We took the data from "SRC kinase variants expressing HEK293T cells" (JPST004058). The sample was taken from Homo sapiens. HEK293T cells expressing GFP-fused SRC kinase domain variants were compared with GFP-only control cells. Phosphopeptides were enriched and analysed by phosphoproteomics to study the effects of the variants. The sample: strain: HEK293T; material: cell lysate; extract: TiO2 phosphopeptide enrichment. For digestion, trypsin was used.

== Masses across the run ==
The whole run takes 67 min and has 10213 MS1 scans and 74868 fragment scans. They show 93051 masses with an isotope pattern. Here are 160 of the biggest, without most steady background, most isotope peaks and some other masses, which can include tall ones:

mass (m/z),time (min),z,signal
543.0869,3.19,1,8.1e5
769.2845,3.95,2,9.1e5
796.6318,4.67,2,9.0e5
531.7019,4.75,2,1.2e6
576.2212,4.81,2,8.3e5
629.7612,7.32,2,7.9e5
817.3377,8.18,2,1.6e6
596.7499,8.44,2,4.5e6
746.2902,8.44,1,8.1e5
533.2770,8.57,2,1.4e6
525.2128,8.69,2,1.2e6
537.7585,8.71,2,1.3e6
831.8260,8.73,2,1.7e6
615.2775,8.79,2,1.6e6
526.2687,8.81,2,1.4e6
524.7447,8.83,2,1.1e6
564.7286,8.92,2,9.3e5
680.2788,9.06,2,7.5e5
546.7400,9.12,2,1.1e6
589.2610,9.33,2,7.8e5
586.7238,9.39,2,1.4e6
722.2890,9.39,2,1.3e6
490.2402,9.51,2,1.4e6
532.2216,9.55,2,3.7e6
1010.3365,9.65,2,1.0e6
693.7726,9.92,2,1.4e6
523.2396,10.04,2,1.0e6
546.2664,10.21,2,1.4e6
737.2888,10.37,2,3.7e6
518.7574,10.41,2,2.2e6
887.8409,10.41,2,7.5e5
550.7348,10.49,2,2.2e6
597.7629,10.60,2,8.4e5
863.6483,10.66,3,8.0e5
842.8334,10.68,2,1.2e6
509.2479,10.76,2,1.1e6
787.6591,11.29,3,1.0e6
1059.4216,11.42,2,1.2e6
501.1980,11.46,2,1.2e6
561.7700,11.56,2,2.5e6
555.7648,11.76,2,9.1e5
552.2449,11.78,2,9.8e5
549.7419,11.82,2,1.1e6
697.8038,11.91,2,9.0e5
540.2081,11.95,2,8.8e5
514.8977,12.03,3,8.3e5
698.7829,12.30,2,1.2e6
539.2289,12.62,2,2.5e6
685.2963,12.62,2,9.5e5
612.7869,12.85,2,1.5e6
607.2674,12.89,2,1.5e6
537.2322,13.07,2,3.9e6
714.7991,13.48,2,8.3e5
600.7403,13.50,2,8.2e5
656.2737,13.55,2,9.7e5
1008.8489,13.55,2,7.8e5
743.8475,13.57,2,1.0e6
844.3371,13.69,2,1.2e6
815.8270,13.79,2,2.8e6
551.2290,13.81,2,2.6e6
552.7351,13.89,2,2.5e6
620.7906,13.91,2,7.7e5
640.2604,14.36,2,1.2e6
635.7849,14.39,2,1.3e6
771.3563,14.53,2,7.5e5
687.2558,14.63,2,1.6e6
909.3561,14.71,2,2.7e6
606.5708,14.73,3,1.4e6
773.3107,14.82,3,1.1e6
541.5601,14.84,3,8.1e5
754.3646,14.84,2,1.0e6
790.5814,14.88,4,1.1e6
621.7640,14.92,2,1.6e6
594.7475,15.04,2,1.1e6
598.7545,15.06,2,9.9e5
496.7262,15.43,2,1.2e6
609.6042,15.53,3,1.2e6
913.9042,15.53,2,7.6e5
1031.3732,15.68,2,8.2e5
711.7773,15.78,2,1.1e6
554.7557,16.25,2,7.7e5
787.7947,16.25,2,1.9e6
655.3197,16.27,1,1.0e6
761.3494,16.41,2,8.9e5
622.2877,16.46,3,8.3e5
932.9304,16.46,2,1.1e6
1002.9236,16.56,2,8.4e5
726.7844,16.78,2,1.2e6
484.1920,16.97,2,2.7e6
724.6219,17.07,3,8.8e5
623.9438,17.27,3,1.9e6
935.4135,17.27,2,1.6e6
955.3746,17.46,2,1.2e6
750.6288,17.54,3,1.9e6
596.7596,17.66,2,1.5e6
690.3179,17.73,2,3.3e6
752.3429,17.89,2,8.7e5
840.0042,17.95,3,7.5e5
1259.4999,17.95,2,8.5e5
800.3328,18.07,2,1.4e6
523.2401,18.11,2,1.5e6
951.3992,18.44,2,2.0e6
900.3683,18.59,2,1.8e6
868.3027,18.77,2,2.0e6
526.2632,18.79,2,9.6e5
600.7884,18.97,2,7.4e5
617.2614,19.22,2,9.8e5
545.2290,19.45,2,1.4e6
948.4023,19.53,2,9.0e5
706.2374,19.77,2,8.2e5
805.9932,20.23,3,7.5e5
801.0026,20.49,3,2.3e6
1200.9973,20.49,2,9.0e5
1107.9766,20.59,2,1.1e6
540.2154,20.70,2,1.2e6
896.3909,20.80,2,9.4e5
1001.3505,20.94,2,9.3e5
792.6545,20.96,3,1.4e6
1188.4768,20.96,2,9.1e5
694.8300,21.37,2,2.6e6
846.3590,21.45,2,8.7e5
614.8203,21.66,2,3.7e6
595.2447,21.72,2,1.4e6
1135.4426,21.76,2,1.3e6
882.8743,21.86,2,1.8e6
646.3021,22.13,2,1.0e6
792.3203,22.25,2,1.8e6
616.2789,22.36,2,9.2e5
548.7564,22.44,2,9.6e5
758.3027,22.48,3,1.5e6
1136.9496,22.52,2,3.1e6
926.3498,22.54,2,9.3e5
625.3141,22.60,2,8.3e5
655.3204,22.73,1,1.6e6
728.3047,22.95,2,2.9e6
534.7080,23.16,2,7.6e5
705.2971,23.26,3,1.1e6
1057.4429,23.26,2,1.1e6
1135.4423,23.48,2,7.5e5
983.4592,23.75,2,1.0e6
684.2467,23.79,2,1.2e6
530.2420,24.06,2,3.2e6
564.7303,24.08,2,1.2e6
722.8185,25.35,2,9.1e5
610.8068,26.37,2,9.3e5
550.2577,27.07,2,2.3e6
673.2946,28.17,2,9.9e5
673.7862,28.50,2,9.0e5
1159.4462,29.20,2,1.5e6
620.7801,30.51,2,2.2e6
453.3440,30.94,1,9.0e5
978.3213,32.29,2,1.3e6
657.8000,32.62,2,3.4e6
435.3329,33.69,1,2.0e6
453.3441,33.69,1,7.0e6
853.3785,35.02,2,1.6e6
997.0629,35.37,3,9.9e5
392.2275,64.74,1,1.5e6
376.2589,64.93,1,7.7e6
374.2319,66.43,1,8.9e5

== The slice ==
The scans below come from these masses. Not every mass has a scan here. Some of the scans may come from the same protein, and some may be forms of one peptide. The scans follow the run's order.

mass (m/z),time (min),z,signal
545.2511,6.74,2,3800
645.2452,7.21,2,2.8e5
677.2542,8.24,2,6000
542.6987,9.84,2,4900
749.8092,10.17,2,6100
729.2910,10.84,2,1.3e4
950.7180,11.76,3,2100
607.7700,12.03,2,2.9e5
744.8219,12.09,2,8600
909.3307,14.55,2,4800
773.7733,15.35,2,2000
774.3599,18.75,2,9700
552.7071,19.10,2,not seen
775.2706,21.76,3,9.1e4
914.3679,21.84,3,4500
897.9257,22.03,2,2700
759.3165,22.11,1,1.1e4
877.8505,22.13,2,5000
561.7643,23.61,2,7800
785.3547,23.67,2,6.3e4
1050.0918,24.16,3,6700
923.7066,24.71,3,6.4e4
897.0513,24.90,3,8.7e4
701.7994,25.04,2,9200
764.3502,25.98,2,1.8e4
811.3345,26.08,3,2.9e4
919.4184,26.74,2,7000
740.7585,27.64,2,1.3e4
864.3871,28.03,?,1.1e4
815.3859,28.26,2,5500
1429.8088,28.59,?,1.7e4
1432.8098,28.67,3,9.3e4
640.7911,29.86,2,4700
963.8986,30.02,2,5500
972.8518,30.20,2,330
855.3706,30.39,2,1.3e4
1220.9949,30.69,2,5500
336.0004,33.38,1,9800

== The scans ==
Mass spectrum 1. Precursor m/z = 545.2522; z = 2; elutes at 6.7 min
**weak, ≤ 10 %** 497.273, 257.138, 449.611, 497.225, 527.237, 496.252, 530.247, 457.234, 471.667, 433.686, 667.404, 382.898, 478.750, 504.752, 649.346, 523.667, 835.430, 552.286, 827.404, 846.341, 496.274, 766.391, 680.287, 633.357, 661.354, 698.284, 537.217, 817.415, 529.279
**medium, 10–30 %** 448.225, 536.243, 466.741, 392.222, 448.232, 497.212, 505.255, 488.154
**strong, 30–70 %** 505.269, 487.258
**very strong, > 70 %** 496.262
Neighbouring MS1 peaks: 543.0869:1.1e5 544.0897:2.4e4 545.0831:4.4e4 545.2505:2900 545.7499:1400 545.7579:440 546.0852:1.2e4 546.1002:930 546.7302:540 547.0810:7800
Rank 1: S[Phospho]RSLSSSGTK [65%]; SRSLS[Phospho]SSGTK [10%]; SRSLSS[Phospho]SGTK [5%]; SRS[Phospho]LSSSGTK [5%]
The doubt is over which residue is modified.
Ions assigned, taking the likeliest candidate: 392.222 y4+ | 766.391 y8+ | 698.284 b6+ | 661.354 y7-H2O+ | 257.138 b5-H3PO4++ | 680.287 b6-H2O+ | 496.262 p-H3PO4++ | 536.243 p-H2O++

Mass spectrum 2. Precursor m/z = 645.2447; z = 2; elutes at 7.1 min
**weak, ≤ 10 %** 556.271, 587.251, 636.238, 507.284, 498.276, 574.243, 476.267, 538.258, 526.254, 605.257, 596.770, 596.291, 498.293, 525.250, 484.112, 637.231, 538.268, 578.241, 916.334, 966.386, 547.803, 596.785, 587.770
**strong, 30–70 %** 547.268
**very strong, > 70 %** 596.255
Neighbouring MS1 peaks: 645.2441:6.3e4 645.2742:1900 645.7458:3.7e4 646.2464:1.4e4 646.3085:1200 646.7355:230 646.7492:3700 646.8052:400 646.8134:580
Rank 1: S[Phospho]RSHDRS[Phospho]ER [40%]; S[Phospho]RS[Phospho]HDRSER [10%]; SRS[Phospho]HDRS[Phospho]ER [10%]
The doubt is over which residue is modified.
Ions assigned, taking the likeliest candidate: 966.386 y7+ | 596.255 p-H3PO4++ | 636.238 p-H2O++

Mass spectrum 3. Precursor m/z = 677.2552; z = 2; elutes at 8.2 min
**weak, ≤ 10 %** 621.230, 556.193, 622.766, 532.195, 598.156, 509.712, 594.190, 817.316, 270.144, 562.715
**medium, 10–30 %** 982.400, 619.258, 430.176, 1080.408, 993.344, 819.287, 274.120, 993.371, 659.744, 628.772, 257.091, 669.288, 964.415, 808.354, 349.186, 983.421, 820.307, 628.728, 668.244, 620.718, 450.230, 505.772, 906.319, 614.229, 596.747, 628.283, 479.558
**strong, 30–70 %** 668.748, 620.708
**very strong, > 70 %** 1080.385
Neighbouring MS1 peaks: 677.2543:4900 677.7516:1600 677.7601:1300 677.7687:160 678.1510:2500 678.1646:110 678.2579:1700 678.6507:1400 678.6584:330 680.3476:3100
Rank 1: LC[Carbamidomethyl]SSSSS[Phospho]DTSSR [55%]; LC[Carbamidomethyl]SSSS[Phospho]SDTSSR [40%]
The doubt is over which residue is modified.
Ions assigned, taking the likeliest candidate: 349.186 y3+ | 450.230 y4+ | 819.287 y7+ | 906.319 y8+ | 993.344 y9+ | 1080.385 y10+ | 620.708 y11++ | 274.120 b2+ | 808.354 y8-H3PO4+ | 982.400 y10-H3PO4+ | 430.176 b4-H2O+ | 668.244 p-H2O++ | 668.748 p-NH3++

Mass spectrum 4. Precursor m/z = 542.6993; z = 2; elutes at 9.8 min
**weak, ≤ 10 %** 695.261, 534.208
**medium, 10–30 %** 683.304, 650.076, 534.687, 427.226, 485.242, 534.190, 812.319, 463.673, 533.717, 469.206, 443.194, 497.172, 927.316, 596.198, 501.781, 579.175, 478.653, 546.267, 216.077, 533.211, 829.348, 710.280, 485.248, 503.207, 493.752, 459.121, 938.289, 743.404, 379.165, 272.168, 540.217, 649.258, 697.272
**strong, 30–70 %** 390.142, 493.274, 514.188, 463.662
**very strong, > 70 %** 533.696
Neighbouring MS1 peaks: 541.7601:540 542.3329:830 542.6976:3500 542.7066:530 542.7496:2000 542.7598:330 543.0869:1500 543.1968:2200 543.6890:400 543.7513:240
Rank 1: GTY[Phospho]GHVY[Phospho]K [99%]
Ions assigned: 390.142 y2+ | 683.304 y5+ | 463.662 y6++ | 514.188 y7++ | 459.121 b4+ | 596.198 b5+ | 695.261 b6+ | 938.289 b7+ | 533.696 p-H2O++ | 534.190 p-NH3++ | 534.687 p-NH3++ iso1

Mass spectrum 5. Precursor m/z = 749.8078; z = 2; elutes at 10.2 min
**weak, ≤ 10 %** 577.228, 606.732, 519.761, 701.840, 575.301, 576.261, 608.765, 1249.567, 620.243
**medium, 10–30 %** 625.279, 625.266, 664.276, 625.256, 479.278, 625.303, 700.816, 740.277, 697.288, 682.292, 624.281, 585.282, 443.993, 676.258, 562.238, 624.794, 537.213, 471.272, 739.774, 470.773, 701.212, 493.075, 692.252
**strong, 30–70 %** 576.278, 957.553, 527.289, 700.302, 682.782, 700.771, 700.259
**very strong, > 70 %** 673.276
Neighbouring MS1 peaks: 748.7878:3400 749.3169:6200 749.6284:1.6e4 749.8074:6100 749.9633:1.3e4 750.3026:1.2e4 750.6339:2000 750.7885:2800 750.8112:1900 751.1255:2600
Rank 1: not identified

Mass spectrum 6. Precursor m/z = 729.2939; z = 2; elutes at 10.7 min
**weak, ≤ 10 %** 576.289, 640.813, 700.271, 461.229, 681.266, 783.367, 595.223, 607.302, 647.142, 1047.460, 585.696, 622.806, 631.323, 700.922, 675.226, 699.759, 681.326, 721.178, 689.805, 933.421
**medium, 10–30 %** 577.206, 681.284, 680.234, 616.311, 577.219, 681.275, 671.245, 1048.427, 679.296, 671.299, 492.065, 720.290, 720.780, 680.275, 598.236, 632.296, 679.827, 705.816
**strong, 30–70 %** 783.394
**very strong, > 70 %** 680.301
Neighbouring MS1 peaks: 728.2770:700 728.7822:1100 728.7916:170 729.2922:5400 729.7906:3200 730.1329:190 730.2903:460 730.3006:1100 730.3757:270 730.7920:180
Rank 1: RSS[Phospho]PS[Phospho]PPPSEEK [40%]; RS[Phospho]SPS[Phospho]PPPSEEK [10%]
The doubt is over which residue is modified.
Ions assigned, taking the likeliest candidate: 783.394 y7+ | 1047.460 y9+ | 577.219 b5-H3PO4+ | 680.301 p-H3PO4++ | 720.290 p-H2O++ | 720.780 p-NH3++

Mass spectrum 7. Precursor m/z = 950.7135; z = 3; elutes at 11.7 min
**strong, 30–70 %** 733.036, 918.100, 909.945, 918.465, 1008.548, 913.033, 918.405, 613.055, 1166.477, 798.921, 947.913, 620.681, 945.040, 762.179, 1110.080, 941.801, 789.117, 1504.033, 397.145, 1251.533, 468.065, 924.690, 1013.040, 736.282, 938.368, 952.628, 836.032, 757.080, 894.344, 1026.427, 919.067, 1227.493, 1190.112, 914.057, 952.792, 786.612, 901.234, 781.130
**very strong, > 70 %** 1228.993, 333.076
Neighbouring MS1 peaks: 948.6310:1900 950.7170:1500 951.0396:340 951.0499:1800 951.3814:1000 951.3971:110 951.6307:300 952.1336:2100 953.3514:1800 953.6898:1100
Rank 1: unidentified

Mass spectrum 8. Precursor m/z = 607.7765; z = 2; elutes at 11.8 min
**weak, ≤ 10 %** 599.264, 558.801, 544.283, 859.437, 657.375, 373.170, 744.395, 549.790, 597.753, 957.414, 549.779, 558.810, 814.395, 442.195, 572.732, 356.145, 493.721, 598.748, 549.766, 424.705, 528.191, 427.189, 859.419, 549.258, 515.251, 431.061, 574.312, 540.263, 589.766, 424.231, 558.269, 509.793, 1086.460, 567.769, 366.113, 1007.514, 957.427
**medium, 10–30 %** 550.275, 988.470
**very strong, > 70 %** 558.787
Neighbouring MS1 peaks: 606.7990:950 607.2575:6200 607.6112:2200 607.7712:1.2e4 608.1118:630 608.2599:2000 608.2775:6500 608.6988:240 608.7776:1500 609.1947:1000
Rank 1: KEDSLTAS[Phospho]QR [70%]; KEDSLT[Phospho]ASQR [25%]
The doubt is over which residue is modified.
Ions assigned, taking the likeliest candidate: 957.414 y8+ | 1086.460 y9+ | 373.170 b3+ | 544.283 y5-H3PO4+ | 657.375 y6-H3PO4+ | 744.395 y7-H3PO4+ | 859.419 y8-H3PO4+ | 988.470 y9-H3PO4+ | 356.145 b3-NH3+ | 442.195 b4-H2O+ | 814.395 b8-H3PO4+ | 558.787 p-H3PO4++ | 599.264 p-NH3++

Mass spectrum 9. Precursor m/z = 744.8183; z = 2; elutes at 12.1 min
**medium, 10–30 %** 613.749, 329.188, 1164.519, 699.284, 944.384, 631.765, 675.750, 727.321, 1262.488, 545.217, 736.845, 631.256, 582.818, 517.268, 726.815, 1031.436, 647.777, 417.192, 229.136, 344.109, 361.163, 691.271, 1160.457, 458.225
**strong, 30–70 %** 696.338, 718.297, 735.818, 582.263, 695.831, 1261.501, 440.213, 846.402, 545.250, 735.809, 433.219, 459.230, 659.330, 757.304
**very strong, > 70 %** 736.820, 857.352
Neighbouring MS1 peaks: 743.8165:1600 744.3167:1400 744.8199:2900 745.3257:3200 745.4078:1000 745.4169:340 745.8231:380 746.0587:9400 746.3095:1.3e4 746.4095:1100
Rank 1: VQTESSTGS[Phospho]VGSNR [85%]; VQTESSTGSVGS[Phospho]NR [5%]
The doubt is over which residue is modified.
Ions assigned, taking the likeliest candidate: 433.219 y4+ | 699.284 y6+ | 857.352 y8+ | 944.384 y9+ | 1160.457 y11+ | 1261.501 y12+ | 631.256 y12++ | 329.188 b3+ | 458.225 b4+ | 545.250 b5+ | 846.402 y9-H3PO4+ | 582.263 y12-H3PO4++ | 440.213 b4-H2O+ | 695.831 p-H3PO4++ | 735.818 p-H2O++ | 696.338 p-H3PO4++ iso1

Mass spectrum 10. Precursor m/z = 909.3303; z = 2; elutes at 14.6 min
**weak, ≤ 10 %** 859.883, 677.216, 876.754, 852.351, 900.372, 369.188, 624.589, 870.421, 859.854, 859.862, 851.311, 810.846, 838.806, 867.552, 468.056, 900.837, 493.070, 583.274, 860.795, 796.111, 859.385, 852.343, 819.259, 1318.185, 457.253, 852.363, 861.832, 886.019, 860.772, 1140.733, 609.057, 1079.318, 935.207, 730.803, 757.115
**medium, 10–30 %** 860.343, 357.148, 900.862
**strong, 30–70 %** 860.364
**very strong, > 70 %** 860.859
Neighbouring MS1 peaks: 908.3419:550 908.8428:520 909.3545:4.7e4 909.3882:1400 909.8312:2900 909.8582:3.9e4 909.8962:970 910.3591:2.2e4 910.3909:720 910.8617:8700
Rank 1: RPDPDS[Phospho]DEDEDYER [55%]
Ions assigned: 369.188 b3+ | 860.343 p-H3PO4++

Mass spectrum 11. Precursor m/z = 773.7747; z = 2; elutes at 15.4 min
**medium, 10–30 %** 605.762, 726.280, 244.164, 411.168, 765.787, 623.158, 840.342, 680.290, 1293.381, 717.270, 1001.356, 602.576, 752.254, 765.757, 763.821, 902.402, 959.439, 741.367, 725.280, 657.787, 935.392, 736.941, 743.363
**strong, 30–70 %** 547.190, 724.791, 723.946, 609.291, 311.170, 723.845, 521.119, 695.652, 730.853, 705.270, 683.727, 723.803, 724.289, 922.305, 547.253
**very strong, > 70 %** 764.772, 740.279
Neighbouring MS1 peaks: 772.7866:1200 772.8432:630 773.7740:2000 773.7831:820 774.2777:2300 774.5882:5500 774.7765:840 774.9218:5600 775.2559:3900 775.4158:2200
Rank 1: RPY[Phospho]QDMEY[Phospho]ER [90%]
Ions assigned: 547.190 y3+ | 922.305 y6+ | 1293.381 y8+ | 740.279 b5+ | 724.791 p-H3PO4++ | 764.772 p-H2O++

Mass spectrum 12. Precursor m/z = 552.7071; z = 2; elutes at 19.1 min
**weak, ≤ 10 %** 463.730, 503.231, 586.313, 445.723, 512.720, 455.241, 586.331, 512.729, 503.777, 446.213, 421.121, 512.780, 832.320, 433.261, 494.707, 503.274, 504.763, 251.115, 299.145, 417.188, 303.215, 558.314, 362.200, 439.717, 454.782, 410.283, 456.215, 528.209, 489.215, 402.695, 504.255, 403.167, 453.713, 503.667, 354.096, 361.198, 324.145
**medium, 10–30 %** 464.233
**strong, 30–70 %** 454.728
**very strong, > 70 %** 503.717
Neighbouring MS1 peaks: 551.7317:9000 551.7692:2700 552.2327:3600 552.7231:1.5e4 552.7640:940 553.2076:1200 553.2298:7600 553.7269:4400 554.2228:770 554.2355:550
Rank 1: NYDESGS[Phospho]PR [40%]; NYDES[Phospho]GSPR [15%]; NY[Phospho]DESGSPR [5%]
The doubt is over which residue is modified.
Ions assigned, taking the likeliest candidate: 832.320 b8-H3PO4+ | 503.717 p-H3PO4++

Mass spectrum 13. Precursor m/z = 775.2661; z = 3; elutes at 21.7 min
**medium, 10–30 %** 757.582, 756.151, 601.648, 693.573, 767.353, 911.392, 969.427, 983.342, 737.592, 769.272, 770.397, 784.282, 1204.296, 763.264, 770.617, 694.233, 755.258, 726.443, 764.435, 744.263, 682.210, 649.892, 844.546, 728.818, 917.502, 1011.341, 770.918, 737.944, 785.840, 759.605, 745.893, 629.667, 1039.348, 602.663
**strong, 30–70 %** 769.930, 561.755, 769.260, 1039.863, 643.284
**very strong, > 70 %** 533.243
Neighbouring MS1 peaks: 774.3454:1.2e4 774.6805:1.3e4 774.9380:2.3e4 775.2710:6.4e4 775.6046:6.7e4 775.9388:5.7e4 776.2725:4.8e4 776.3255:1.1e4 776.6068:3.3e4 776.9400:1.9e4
Rank 1: unidentified

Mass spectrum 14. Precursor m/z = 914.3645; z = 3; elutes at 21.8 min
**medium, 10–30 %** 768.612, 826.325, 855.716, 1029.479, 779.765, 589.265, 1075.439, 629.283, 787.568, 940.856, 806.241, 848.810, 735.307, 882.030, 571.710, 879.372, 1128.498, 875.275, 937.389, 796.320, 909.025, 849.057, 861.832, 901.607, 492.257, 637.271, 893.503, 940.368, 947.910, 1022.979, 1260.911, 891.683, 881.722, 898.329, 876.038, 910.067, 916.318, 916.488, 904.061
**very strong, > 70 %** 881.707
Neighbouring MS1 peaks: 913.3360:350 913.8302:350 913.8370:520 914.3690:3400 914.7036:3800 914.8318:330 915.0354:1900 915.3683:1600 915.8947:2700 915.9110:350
Rank 1: RC[Carbamidomethyl]QTAEADSES[Phospho]DHEVPEPESEMK [20%]; RC[Carbamidomethyl]QTAEADS[Phospho]ESDHEVPEPESEMK [20%]; RC[Carbamidomethyl]QT[Phospho]AEADSESDHEVPEPESEMK [10%]; RC[Carbamidomethyl]QTAEADSESDHEVPEPES[Phospho]EMK [5%]
The doubt is over which residue is modified.
Ions assigned, taking the likeliest candidate: 861.832 y14++ | 848.810 b14++ | 898.329 b15++ | 1075.439 b19-H3PO4++ | 881.707 p-H3PO4+++

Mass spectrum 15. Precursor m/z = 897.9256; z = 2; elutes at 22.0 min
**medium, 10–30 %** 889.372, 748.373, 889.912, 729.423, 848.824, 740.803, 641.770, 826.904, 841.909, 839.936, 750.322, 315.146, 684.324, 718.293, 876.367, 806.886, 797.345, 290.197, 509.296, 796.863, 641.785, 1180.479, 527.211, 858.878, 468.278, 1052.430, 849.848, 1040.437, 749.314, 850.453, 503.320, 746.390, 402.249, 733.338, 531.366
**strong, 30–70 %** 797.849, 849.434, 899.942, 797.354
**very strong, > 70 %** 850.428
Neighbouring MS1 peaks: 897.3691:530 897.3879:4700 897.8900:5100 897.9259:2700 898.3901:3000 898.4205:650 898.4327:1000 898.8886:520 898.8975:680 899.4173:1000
Rank 1: LALSQNQQSS[Phospho]GAAGPTGK [25%]; LALSQNQQSSGAAGPT[Phospho]GK [20%]; LALSQNQQS[Phospho]SGAAGPTGK [15%]
The doubt is over which residue is modified.
Ions assigned, taking the likeliest candidate: 1040.437 y11+ | 641.770 y13++ | 749.314 y15++ | 740.803 y15-NH3++ | 796.863 y16-H2O++ | 797.345 y16-NH3++

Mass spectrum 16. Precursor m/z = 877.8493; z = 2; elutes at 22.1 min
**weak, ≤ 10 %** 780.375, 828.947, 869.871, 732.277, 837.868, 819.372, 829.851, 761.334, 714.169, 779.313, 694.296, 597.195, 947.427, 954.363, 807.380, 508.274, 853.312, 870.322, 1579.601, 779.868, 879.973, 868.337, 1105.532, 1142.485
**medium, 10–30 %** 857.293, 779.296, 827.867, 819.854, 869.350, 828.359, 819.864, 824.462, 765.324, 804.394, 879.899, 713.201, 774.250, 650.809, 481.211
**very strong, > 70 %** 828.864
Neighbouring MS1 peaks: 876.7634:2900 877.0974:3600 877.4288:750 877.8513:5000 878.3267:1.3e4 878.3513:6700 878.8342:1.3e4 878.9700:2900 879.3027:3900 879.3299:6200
Rank 1: RASS[Phospho]DLS[Phospho]IASSEEDK [45%]; RAS[Phospho]SDLS[Phospho]IASSEEDK [40%]
The doubt is over which residue is modified.
Ions assigned, taking the likeliest candidate: 694.296 y6+ | 765.324 y7+ | 597.195 b5+ | 947.427 y9-H3PO4+ | 779.313 b7-H3PO4+ | 828.864 p-H3PO4++ | 869.350 p-NH3++

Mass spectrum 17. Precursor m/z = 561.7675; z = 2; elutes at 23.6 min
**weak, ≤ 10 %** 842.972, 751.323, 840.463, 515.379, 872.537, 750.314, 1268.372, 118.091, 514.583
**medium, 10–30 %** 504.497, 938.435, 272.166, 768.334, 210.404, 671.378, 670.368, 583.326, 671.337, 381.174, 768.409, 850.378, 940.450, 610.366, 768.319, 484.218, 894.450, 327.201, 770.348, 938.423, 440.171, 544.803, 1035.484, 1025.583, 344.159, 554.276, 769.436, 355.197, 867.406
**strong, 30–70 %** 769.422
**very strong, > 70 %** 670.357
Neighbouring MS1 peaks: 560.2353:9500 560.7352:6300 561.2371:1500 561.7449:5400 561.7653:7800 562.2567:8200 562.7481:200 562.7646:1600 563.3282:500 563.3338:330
Rank 1: S[Phospho]VSVHETRK [40%]
Ions assigned: 670.368 y5+ | 769.436 y6+ | 355.197 b4-H3PO4+

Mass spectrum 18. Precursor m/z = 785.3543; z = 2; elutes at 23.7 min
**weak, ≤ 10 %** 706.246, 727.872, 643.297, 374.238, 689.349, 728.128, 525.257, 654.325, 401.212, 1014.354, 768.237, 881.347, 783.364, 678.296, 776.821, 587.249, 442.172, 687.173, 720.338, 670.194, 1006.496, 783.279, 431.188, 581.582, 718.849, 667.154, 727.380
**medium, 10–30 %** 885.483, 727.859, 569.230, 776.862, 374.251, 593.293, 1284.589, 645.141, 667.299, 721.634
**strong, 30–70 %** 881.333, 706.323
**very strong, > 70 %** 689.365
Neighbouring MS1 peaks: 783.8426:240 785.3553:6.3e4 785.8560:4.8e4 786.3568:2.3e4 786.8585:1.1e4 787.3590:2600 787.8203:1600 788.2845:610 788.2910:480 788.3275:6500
Rank 1: SAQGSSS[Phospho]PVPSMVQK [55%]; SAQGSS[Phospho]SPVPSMVQK [30%]
The doubt is over which residue is modified.
Ions assigned, taking the likeliest candidate: 374.238 y3+ | 689.365 y6+ | 885.483 y8+ | 706.323 y13++ | 431.188 b5+ | 881.333 b9+ | 593.293 y12-H3PO4++ | 587.249 b7-H3PO4+ | 783.364 b9-H3PO4+

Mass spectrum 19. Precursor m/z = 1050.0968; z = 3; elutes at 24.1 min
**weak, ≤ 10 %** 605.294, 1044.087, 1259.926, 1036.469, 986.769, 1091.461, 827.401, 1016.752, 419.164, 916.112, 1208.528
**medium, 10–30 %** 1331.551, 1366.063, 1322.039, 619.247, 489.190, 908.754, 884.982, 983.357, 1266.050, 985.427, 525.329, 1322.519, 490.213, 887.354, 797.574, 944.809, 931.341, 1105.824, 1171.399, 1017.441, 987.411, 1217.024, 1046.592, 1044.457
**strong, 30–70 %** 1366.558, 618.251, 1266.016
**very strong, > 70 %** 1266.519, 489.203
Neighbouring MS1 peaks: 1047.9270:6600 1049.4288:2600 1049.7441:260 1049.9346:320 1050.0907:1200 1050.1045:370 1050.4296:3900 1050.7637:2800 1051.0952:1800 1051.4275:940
Rank 1: [Acetyl]-M[Oxidation]EVAEPSS[Phospho]PTEEEEEEEEHSAEPRPR [30%]; [Acetyl]-M[Oxidation]EVAEPSSPTEEEEEEEEHS[Phospho]AEPRPR [15%]; [Acetyl]-M[Oxidation]EVAEPS[Phospho]SPTEEEEEEEEHSAEPRPR [5%]
The doubt is over which residue is modified.
Ions assigned, taking the likeliest candidate: 525.329 y4+ | 1266.016 y21++ | 1366.063 y23++ | 489.203 b4+ | 618.251 b5+ | 1217.024 y21-H3PO4++ | 1322.039 y22-NH3++ | 1017.441 p-H3PO4+++ | 1044.087 p-H2O+++ | 489.190 TEEE internal | 1266.519 y21++ iso1 | 1366.558 y23++ iso1

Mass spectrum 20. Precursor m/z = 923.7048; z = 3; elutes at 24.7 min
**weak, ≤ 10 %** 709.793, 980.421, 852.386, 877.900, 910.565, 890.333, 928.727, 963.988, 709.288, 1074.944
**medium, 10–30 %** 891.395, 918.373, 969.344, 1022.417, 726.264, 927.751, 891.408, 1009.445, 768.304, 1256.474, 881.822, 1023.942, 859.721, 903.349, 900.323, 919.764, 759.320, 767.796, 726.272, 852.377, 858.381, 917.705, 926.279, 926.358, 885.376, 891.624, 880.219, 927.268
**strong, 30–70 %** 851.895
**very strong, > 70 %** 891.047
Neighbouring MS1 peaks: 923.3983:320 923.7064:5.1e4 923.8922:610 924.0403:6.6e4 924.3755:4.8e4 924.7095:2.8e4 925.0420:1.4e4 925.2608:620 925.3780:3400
Rank 1: TRS[Phospho]WDSSS[Phospho]PVDRPEPEAAS[Phospho]PTTR [50%]; TRS[Phospho]WDSSS[Phospho]PVDRPEPEAASPT[Phospho]TR [10%]; TRS[Phospho]WDSSS[Phospho]PVDRPEPEAASPTT[Phospho]R [10%]; T[Phospho]RSWDSSS[Phospho]PVDRPEPEAAS[Phospho]PTTR [5%]
The doubt is over which residue is modified.
Ions assigned, taking the likeliest candidate: 1009.445 y9+ | 851.895 y15++ | 1022.417 y18++ | 1256.474 y21++ | 726.264 b5+ | 900.323 b7+ | 767.796 b12++ | 969.344 b8-H3PO4+ | 980.421 b17-H3PO4++ | 891.047 p-H3PO4+++ | 917.705 p-H2O+++ | 768.304 b12++ iso1

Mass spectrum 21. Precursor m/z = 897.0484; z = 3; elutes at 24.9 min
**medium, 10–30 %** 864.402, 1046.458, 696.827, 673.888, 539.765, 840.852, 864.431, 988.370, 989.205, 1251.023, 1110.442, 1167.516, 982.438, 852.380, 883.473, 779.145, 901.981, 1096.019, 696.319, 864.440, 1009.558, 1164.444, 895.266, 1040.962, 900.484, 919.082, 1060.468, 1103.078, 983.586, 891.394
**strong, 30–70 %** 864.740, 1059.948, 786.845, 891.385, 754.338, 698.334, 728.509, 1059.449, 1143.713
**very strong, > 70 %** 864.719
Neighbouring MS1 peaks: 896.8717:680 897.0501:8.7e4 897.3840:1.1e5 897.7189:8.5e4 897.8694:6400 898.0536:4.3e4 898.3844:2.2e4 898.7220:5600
Rank 1: TRS[Phospho]WDSSSPVDRPEPEAAS[Phospho]PTTR [30%]; TRSWDSSS[Phospho]PVDRPEPEAAS[Phospho]PTTR [5%]; T[Phospho]RSWDSSSPVDRPEPEAAS[Phospho]PTTR [5%]; TRSWDS[Phospho]SSPVDRPEPEAAS[Phospho]PTTR [5%]
The doubt is over which residue is modified.
Ions assigned, taking the likeliest candidate: 696.319 y12++ | 982.438 y18++ | 840.852 b14++ | 1167.516 y21-H3PO4++ | 1059.449 b19-H3PO4++ | 864.402 p-H3PO4+++ | 891.385 p-NH3+++ | 696.827 y12++ iso1 | 1059.948 b19-H3PO4++ iso1

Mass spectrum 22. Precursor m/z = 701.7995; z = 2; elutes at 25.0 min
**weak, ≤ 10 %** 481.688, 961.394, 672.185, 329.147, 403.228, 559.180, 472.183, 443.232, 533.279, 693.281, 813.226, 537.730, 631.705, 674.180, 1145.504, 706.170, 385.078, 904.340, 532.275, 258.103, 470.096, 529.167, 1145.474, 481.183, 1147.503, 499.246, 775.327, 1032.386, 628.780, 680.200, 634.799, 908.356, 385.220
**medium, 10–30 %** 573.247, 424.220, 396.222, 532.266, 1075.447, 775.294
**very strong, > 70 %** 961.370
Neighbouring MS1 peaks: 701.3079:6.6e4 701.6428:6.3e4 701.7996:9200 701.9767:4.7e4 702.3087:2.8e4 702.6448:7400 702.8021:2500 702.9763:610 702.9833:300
Rank 1: EQAIGEY[Phospho]EDLR [99%]
Ions assigned: 403.228 y3+ | 532.275 y4+ | 775.294 y5+ | 904.340 y6+ | 961.370 y7+ | 481.183 y7++ | 537.730 y8++ | 1145.474 y9+ | 573.247 y9++ | 258.103 b2+ | 329.147 b3+ | 499.246 b5+ | 385.220 y3-H2O+ | 472.183 y7-H2O++ | 424.220 b4-H2O+ | 693.281 p-NH3++

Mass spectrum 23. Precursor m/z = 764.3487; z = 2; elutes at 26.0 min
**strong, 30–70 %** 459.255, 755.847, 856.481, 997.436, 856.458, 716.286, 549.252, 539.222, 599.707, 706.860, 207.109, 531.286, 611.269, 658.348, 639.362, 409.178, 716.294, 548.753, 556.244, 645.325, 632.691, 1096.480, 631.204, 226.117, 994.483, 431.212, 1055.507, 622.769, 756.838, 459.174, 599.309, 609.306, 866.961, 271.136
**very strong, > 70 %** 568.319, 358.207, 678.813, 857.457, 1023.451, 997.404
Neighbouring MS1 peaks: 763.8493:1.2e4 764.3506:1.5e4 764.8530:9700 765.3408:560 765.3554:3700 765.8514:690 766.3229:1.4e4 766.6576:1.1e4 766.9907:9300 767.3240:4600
Rank 1: GNVFSS[Phospho]PTAAGTPNK [95%]; GNVFS[Phospho]SPTAAGTPNK [5%]
The doubt is over which residue is modified.
Ions assigned, taking the likeliest candidate: 358.207 y3+ | 459.255 y4+ | 658.348 y7+ | 856.458 y9+ | 1023.451 y10+ | 678.813 y13++ | 271.136 b3+

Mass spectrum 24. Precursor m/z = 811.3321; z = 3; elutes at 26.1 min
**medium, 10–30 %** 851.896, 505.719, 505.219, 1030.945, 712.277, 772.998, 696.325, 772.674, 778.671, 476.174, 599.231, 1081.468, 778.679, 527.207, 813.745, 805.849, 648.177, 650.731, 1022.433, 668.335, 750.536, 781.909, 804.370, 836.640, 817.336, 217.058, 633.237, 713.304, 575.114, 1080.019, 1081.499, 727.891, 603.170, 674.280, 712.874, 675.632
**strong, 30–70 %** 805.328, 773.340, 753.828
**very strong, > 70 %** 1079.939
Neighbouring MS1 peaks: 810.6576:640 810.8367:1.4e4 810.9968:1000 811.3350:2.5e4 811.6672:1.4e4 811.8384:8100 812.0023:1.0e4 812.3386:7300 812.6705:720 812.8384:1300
Rank 1: SWDSSS[Phospho]PVDRPEPEAAS[Phospho]PTTR [60%]; SWDSS[Phospho]SPVDRPEPEAAS[Phospho]PTTR [10%]; SWDSSS[Phospho]PVDRPEPEAASPT[Phospho]TR [5%]; SWDSSS[Phospho]PVDRPEPEAASPTT[Phospho]R [5%]
The doubt is over which residue is modified.
Ions assigned, taking the likeliest candidate: 505.219 y9++ | 696.325 y12++ | 753.828 y13++ | 851.896 y15++ | 1022.433 y18++ | 1079.939 y19++ | 476.174 b4+ | 599.231 b10++ | 712.277 b12++ | 1030.945 y19-H3PO4++ | 778.671 p-H3PO4+++ | 805.328 p-H2O+++ | 505.719 y9++ iso1

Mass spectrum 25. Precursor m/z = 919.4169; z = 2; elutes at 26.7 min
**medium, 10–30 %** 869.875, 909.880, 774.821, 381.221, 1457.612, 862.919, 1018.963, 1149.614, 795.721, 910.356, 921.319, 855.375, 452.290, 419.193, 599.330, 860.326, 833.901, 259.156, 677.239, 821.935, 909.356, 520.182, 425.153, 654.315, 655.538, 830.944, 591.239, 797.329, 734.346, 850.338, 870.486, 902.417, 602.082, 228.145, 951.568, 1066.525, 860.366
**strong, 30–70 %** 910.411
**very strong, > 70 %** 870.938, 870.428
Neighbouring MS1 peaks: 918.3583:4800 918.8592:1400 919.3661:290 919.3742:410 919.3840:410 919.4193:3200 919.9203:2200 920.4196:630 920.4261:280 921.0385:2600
Rank 1: TRS[Phospho]PS[Phospho]PTLGESLAPHK [60%]; T[Phospho]RSPS[Phospho]PTLGESLAPHK [20%]
The doubt is over which residue is modified.
Ions assigned, taking the likeliest candidate: 381.221 y3+ | 1149.614 y11+ | 425.153 b3+ | 1457.612 b13+ | 860.366 y15-NH3++ | 591.239 b5-H3PO4+ | 902.417 b8-H3PO4+ | 870.428 p-H3PO4++ | 910.411 p-H2O++

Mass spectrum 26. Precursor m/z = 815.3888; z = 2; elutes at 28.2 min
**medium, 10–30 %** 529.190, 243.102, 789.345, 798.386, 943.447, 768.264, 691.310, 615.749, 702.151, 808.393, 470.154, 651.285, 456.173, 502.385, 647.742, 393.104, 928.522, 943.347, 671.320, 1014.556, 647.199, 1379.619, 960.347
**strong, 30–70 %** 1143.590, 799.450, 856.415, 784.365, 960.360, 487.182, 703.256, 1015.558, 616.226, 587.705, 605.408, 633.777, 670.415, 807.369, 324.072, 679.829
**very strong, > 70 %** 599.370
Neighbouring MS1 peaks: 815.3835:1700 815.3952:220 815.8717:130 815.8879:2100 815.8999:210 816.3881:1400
Rank 1: NQDEESQEAPELLK [90%]
Ions assigned: 599.370 y5+ | 670.415 y6+ | 799.450 y7+ | 1014.556 y9+ | 1143.590 y10+ | 487.182 b4+ | 616.226 b5+ | 703.256 b6+ | 960.360 b8+ | 470.154 b4-NH3+

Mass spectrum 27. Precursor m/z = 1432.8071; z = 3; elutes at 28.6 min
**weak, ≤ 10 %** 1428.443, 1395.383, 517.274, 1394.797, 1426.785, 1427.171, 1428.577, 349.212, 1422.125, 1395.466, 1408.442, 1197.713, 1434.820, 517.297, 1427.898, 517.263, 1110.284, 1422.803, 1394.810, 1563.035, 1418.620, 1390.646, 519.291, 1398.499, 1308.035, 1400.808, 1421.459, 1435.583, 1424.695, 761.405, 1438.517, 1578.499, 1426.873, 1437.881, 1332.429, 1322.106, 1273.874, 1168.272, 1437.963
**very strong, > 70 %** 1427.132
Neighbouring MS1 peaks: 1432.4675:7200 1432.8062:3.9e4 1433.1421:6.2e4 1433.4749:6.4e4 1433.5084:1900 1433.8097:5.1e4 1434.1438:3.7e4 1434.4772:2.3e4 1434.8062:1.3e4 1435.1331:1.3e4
Rank 1: not identified

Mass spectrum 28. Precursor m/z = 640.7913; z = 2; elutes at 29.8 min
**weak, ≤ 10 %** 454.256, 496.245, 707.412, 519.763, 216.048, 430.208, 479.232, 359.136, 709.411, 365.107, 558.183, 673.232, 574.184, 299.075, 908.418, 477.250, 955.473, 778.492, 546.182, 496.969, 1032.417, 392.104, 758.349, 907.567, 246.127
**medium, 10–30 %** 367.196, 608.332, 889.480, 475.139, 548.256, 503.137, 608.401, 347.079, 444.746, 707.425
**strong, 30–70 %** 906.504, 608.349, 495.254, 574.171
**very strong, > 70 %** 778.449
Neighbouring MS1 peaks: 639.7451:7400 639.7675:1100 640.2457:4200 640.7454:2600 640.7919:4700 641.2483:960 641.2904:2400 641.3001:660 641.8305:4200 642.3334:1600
Rank 1: Y[Phospho]MQAVIQYGK [99%]
Ions assigned: 367.196 y3+ | 495.254 y4+ | 608.332 y5+ | 707.412 y6+ | 778.449 y7+ | 906.504 y8+ | 503.137 b3+ | 574.171 b4+ | 673.232 b5+ | 889.480 y8-NH3+ | 347.079 a2+ | 475.139 a3+ | 430.208 MQAV internal

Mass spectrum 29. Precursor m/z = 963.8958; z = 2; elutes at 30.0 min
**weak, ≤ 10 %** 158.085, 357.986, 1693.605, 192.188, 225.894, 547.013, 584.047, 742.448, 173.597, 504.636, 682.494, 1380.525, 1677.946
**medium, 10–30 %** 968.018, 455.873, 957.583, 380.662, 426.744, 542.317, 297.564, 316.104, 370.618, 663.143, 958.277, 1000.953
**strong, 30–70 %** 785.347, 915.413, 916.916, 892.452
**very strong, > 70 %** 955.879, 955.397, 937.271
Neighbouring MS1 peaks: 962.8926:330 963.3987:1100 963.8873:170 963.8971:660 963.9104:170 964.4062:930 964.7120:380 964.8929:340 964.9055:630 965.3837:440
Rank 1: no confident match

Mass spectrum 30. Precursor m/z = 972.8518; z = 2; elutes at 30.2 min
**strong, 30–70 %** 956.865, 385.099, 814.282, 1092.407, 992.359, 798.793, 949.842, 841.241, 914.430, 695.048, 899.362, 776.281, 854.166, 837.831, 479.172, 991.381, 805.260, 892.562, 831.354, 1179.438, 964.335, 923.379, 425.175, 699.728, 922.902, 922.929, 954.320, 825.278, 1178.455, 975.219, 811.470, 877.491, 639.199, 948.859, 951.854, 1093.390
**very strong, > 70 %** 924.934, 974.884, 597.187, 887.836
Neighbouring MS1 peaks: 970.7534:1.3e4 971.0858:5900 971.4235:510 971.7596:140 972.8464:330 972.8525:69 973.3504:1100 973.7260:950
Rank 1: GNFC[Carbamidomethyl]C[Carbamidomethyl]EWC[Carbamidomethyl]SY[Phospho]QTPR [60%]; GNFC[Carbamidomethyl]C[Carbamidomethyl]EWC[Carbamidomethyl]SYQT[Phospho]PR [20%]; GNFC[Carbamidomethyl]C[Carbamidomethyl]EWC[Carbamidomethyl]S[Phospho]YQTPR [5%]
The doubt is over which residue is modified.
Ions assigned, taking the likeliest candidate: 831.354 y6+ | 991.381 y7+ | 479.172 b4+ | 639.199 b5+ | 954.320 b7+ | 805.260 y11-NH3++ | 964.335 p-NH3++

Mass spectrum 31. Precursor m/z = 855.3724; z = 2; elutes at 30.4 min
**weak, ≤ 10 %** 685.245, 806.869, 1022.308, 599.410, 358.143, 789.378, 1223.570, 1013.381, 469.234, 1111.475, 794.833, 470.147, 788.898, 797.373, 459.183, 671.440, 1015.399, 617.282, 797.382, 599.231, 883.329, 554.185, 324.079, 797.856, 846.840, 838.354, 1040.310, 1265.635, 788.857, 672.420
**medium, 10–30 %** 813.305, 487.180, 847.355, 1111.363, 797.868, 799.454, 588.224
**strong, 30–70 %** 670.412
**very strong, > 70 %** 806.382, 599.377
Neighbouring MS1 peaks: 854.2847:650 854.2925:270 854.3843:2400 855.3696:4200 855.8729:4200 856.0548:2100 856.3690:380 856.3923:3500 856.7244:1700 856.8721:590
Relative to scan 26, the neutral mass is about 79.97 Da heavier. The peaks in common include scan 26's b4+, y5+, y6+ and y7+. Shifted by that mass: that scan's b8+ to 1040.310, y10+ to 1223.570.
Rank 1: NQDEES[Phospho]QEAPELLK [90%]
Ions assigned: 599.377 y5+ | 670.412 y6+ | 799.454 y7+ | 1223.570 y10+ | 487.180 b4+ | 1040.310 b8+ | 1111.363 b9+ | 470.147 b4-NH3+ | 685.245 b6-H3PO4+ | 813.305 b7-H3PO4+ | 1022.308 b8-H2O+ | 1013.381 b9-H3PO4+ | 459.183 a4+ | 806.382 p-H3PO4++ | 846.840 p-NH3++

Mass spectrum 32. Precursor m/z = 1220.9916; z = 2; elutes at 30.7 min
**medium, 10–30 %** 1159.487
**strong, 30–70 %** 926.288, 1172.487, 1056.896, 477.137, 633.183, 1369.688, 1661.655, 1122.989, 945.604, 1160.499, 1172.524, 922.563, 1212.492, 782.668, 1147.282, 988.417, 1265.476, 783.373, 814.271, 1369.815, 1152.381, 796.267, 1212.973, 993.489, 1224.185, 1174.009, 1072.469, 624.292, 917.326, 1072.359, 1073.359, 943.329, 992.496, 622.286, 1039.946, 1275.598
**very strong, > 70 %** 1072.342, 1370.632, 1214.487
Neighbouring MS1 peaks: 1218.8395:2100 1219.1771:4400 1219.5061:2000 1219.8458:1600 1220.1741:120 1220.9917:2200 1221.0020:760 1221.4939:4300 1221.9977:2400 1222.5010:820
Rank 1: C[Carbamidomethyl]SDNSSYEEPLS[Phospho]PISASSSTSR [40%]; C[Carbamidomethyl]SDNSSYEEPLSPIS[Phospho]ASSSTSR [35%]
The doubt is over which residue is modified.
Ions assigned, taking the likeliest candidate: 624.292 y6+ | 992.496 y10+ | 1159.487 y11+ | 1039.946 y19++ | 477.137 b4+ | 814.271 b7+ | 1072.359 b9+ | 926.288 b8-NH3+ | 1152.381 b10-NH3+ | 1073.359 b9+ iso1

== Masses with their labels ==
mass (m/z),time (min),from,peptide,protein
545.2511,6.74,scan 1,S[Phospho]RSLSSSGTK (site uncertain),EIF2AK3
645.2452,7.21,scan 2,S[Phospho]RSHDRS[Phospho]ER (only a guess),"LUC7L3, if the peptide is right"
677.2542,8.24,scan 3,LC[Carbamidomethyl]SSSSS[Phospho]DTSSR (site uncertain),ZC3HC1
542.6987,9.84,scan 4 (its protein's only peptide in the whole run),GTY[Phospho]GHVY[Phospho]K,CDK8 (or a close relative) (rests on one peptide)
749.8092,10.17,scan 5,unknown,-
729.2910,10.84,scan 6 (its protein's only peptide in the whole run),RSS[Phospho]PS[Phospho]PPPSEEK (only a guess),"SNX11, if the peptide is right (rests on one peptide)"
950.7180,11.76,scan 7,unknown,-
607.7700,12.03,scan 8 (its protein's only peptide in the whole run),KEDSLTAS[Phospho]QR (site uncertain),SERF1A (rests on one peptide)
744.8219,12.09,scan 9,VQTESSTGS[Phospho]VGSNR (site uncertain),PELO
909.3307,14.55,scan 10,RPDPDS[Phospho]DEDEDYER (uncertain),"RBM17, if the peptide is right"
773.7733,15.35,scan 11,RPY[Phospho]QDMEY[Phospho]ER,RBM10
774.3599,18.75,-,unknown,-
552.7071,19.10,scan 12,NYDESGS[Phospho]PR (only a guess),"COPS2, if the peptide is right"
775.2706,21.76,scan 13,unknown,-
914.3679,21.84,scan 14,RC[Carbamidomethyl]QTAEADSES[Phospho]DHEVPEPESEMK (only a guess),"NCAPG, if the peptide is right"
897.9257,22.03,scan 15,LALSQNQQSS[Phospho]GAAGPTGK (only a guess),"LUC7L3, if the peptide is right"
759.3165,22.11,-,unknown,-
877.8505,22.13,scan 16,RASS[Phospho]DLS[Phospho]IASSEEDK (site uncertain),SLK
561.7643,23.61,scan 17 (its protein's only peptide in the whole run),S[Phospho]VSVHETRK (only a guess),"KLHL25, if the peptide is right (rests on one peptide)"
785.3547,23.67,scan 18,SAQGSSS[Phospho]PVPSMVQK (site uncertain),NUP214
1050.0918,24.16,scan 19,[Acetyl]-M[Oxidation]EVAEPSS[Phospho]PTEEEEEEEEHSAEPRPR (only a guess),"BABAM1, if the peptide is right"
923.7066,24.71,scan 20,TRS[Phospho]WDSSS[Phospho]PVDRPEPEAAS[Phospho]PTTR (uncertain),"ZC3HC1, if the peptide is right"
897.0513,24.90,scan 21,TRS[Phospho]WDSSSPVDRPEPEAAS[Phospho]PTTR (only a guess),"ZC3HC1, if the peptide is right"
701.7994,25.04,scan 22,EQAIGEY[Phospho]EDLR,SHTN1
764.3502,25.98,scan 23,GNVFSS[Phospho]PTAAGTPNK (site uncertain),CALD1
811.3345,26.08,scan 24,SWDSSS[Phospho]PVDRPEPEAAS[Phospho]PTTR (uncertain),"ZC3HC1, if the peptide is right"
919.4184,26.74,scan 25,TRS[Phospho]PS[Phospho]PTLGESLAPHK (site uncertain),PHLDB1
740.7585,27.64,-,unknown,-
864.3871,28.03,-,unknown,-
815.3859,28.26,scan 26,NQDEESQEAPELLK,ABCF1
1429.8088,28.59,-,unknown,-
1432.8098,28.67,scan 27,unknown,-
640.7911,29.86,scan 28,Y[Phospho]MQAVIQYGK,FKBP5
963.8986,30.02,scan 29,unknown,-
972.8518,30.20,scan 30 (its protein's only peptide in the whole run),GNFC[Carbamidomethyl]C[Carbamidomethyl]EWC[Carbamidomethyl]SY[Phospho]QTPR (site uncertain),ZNF462 (rests on one peptide)
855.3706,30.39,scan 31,NQDEES[Phospho]QEAPELLK,ABCF1
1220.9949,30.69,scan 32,C[Carbamidomethyl]SDNSSYEEPLS[Phospho]PISASSSTSR (only a guess),"PHC2, if the peptide is right"
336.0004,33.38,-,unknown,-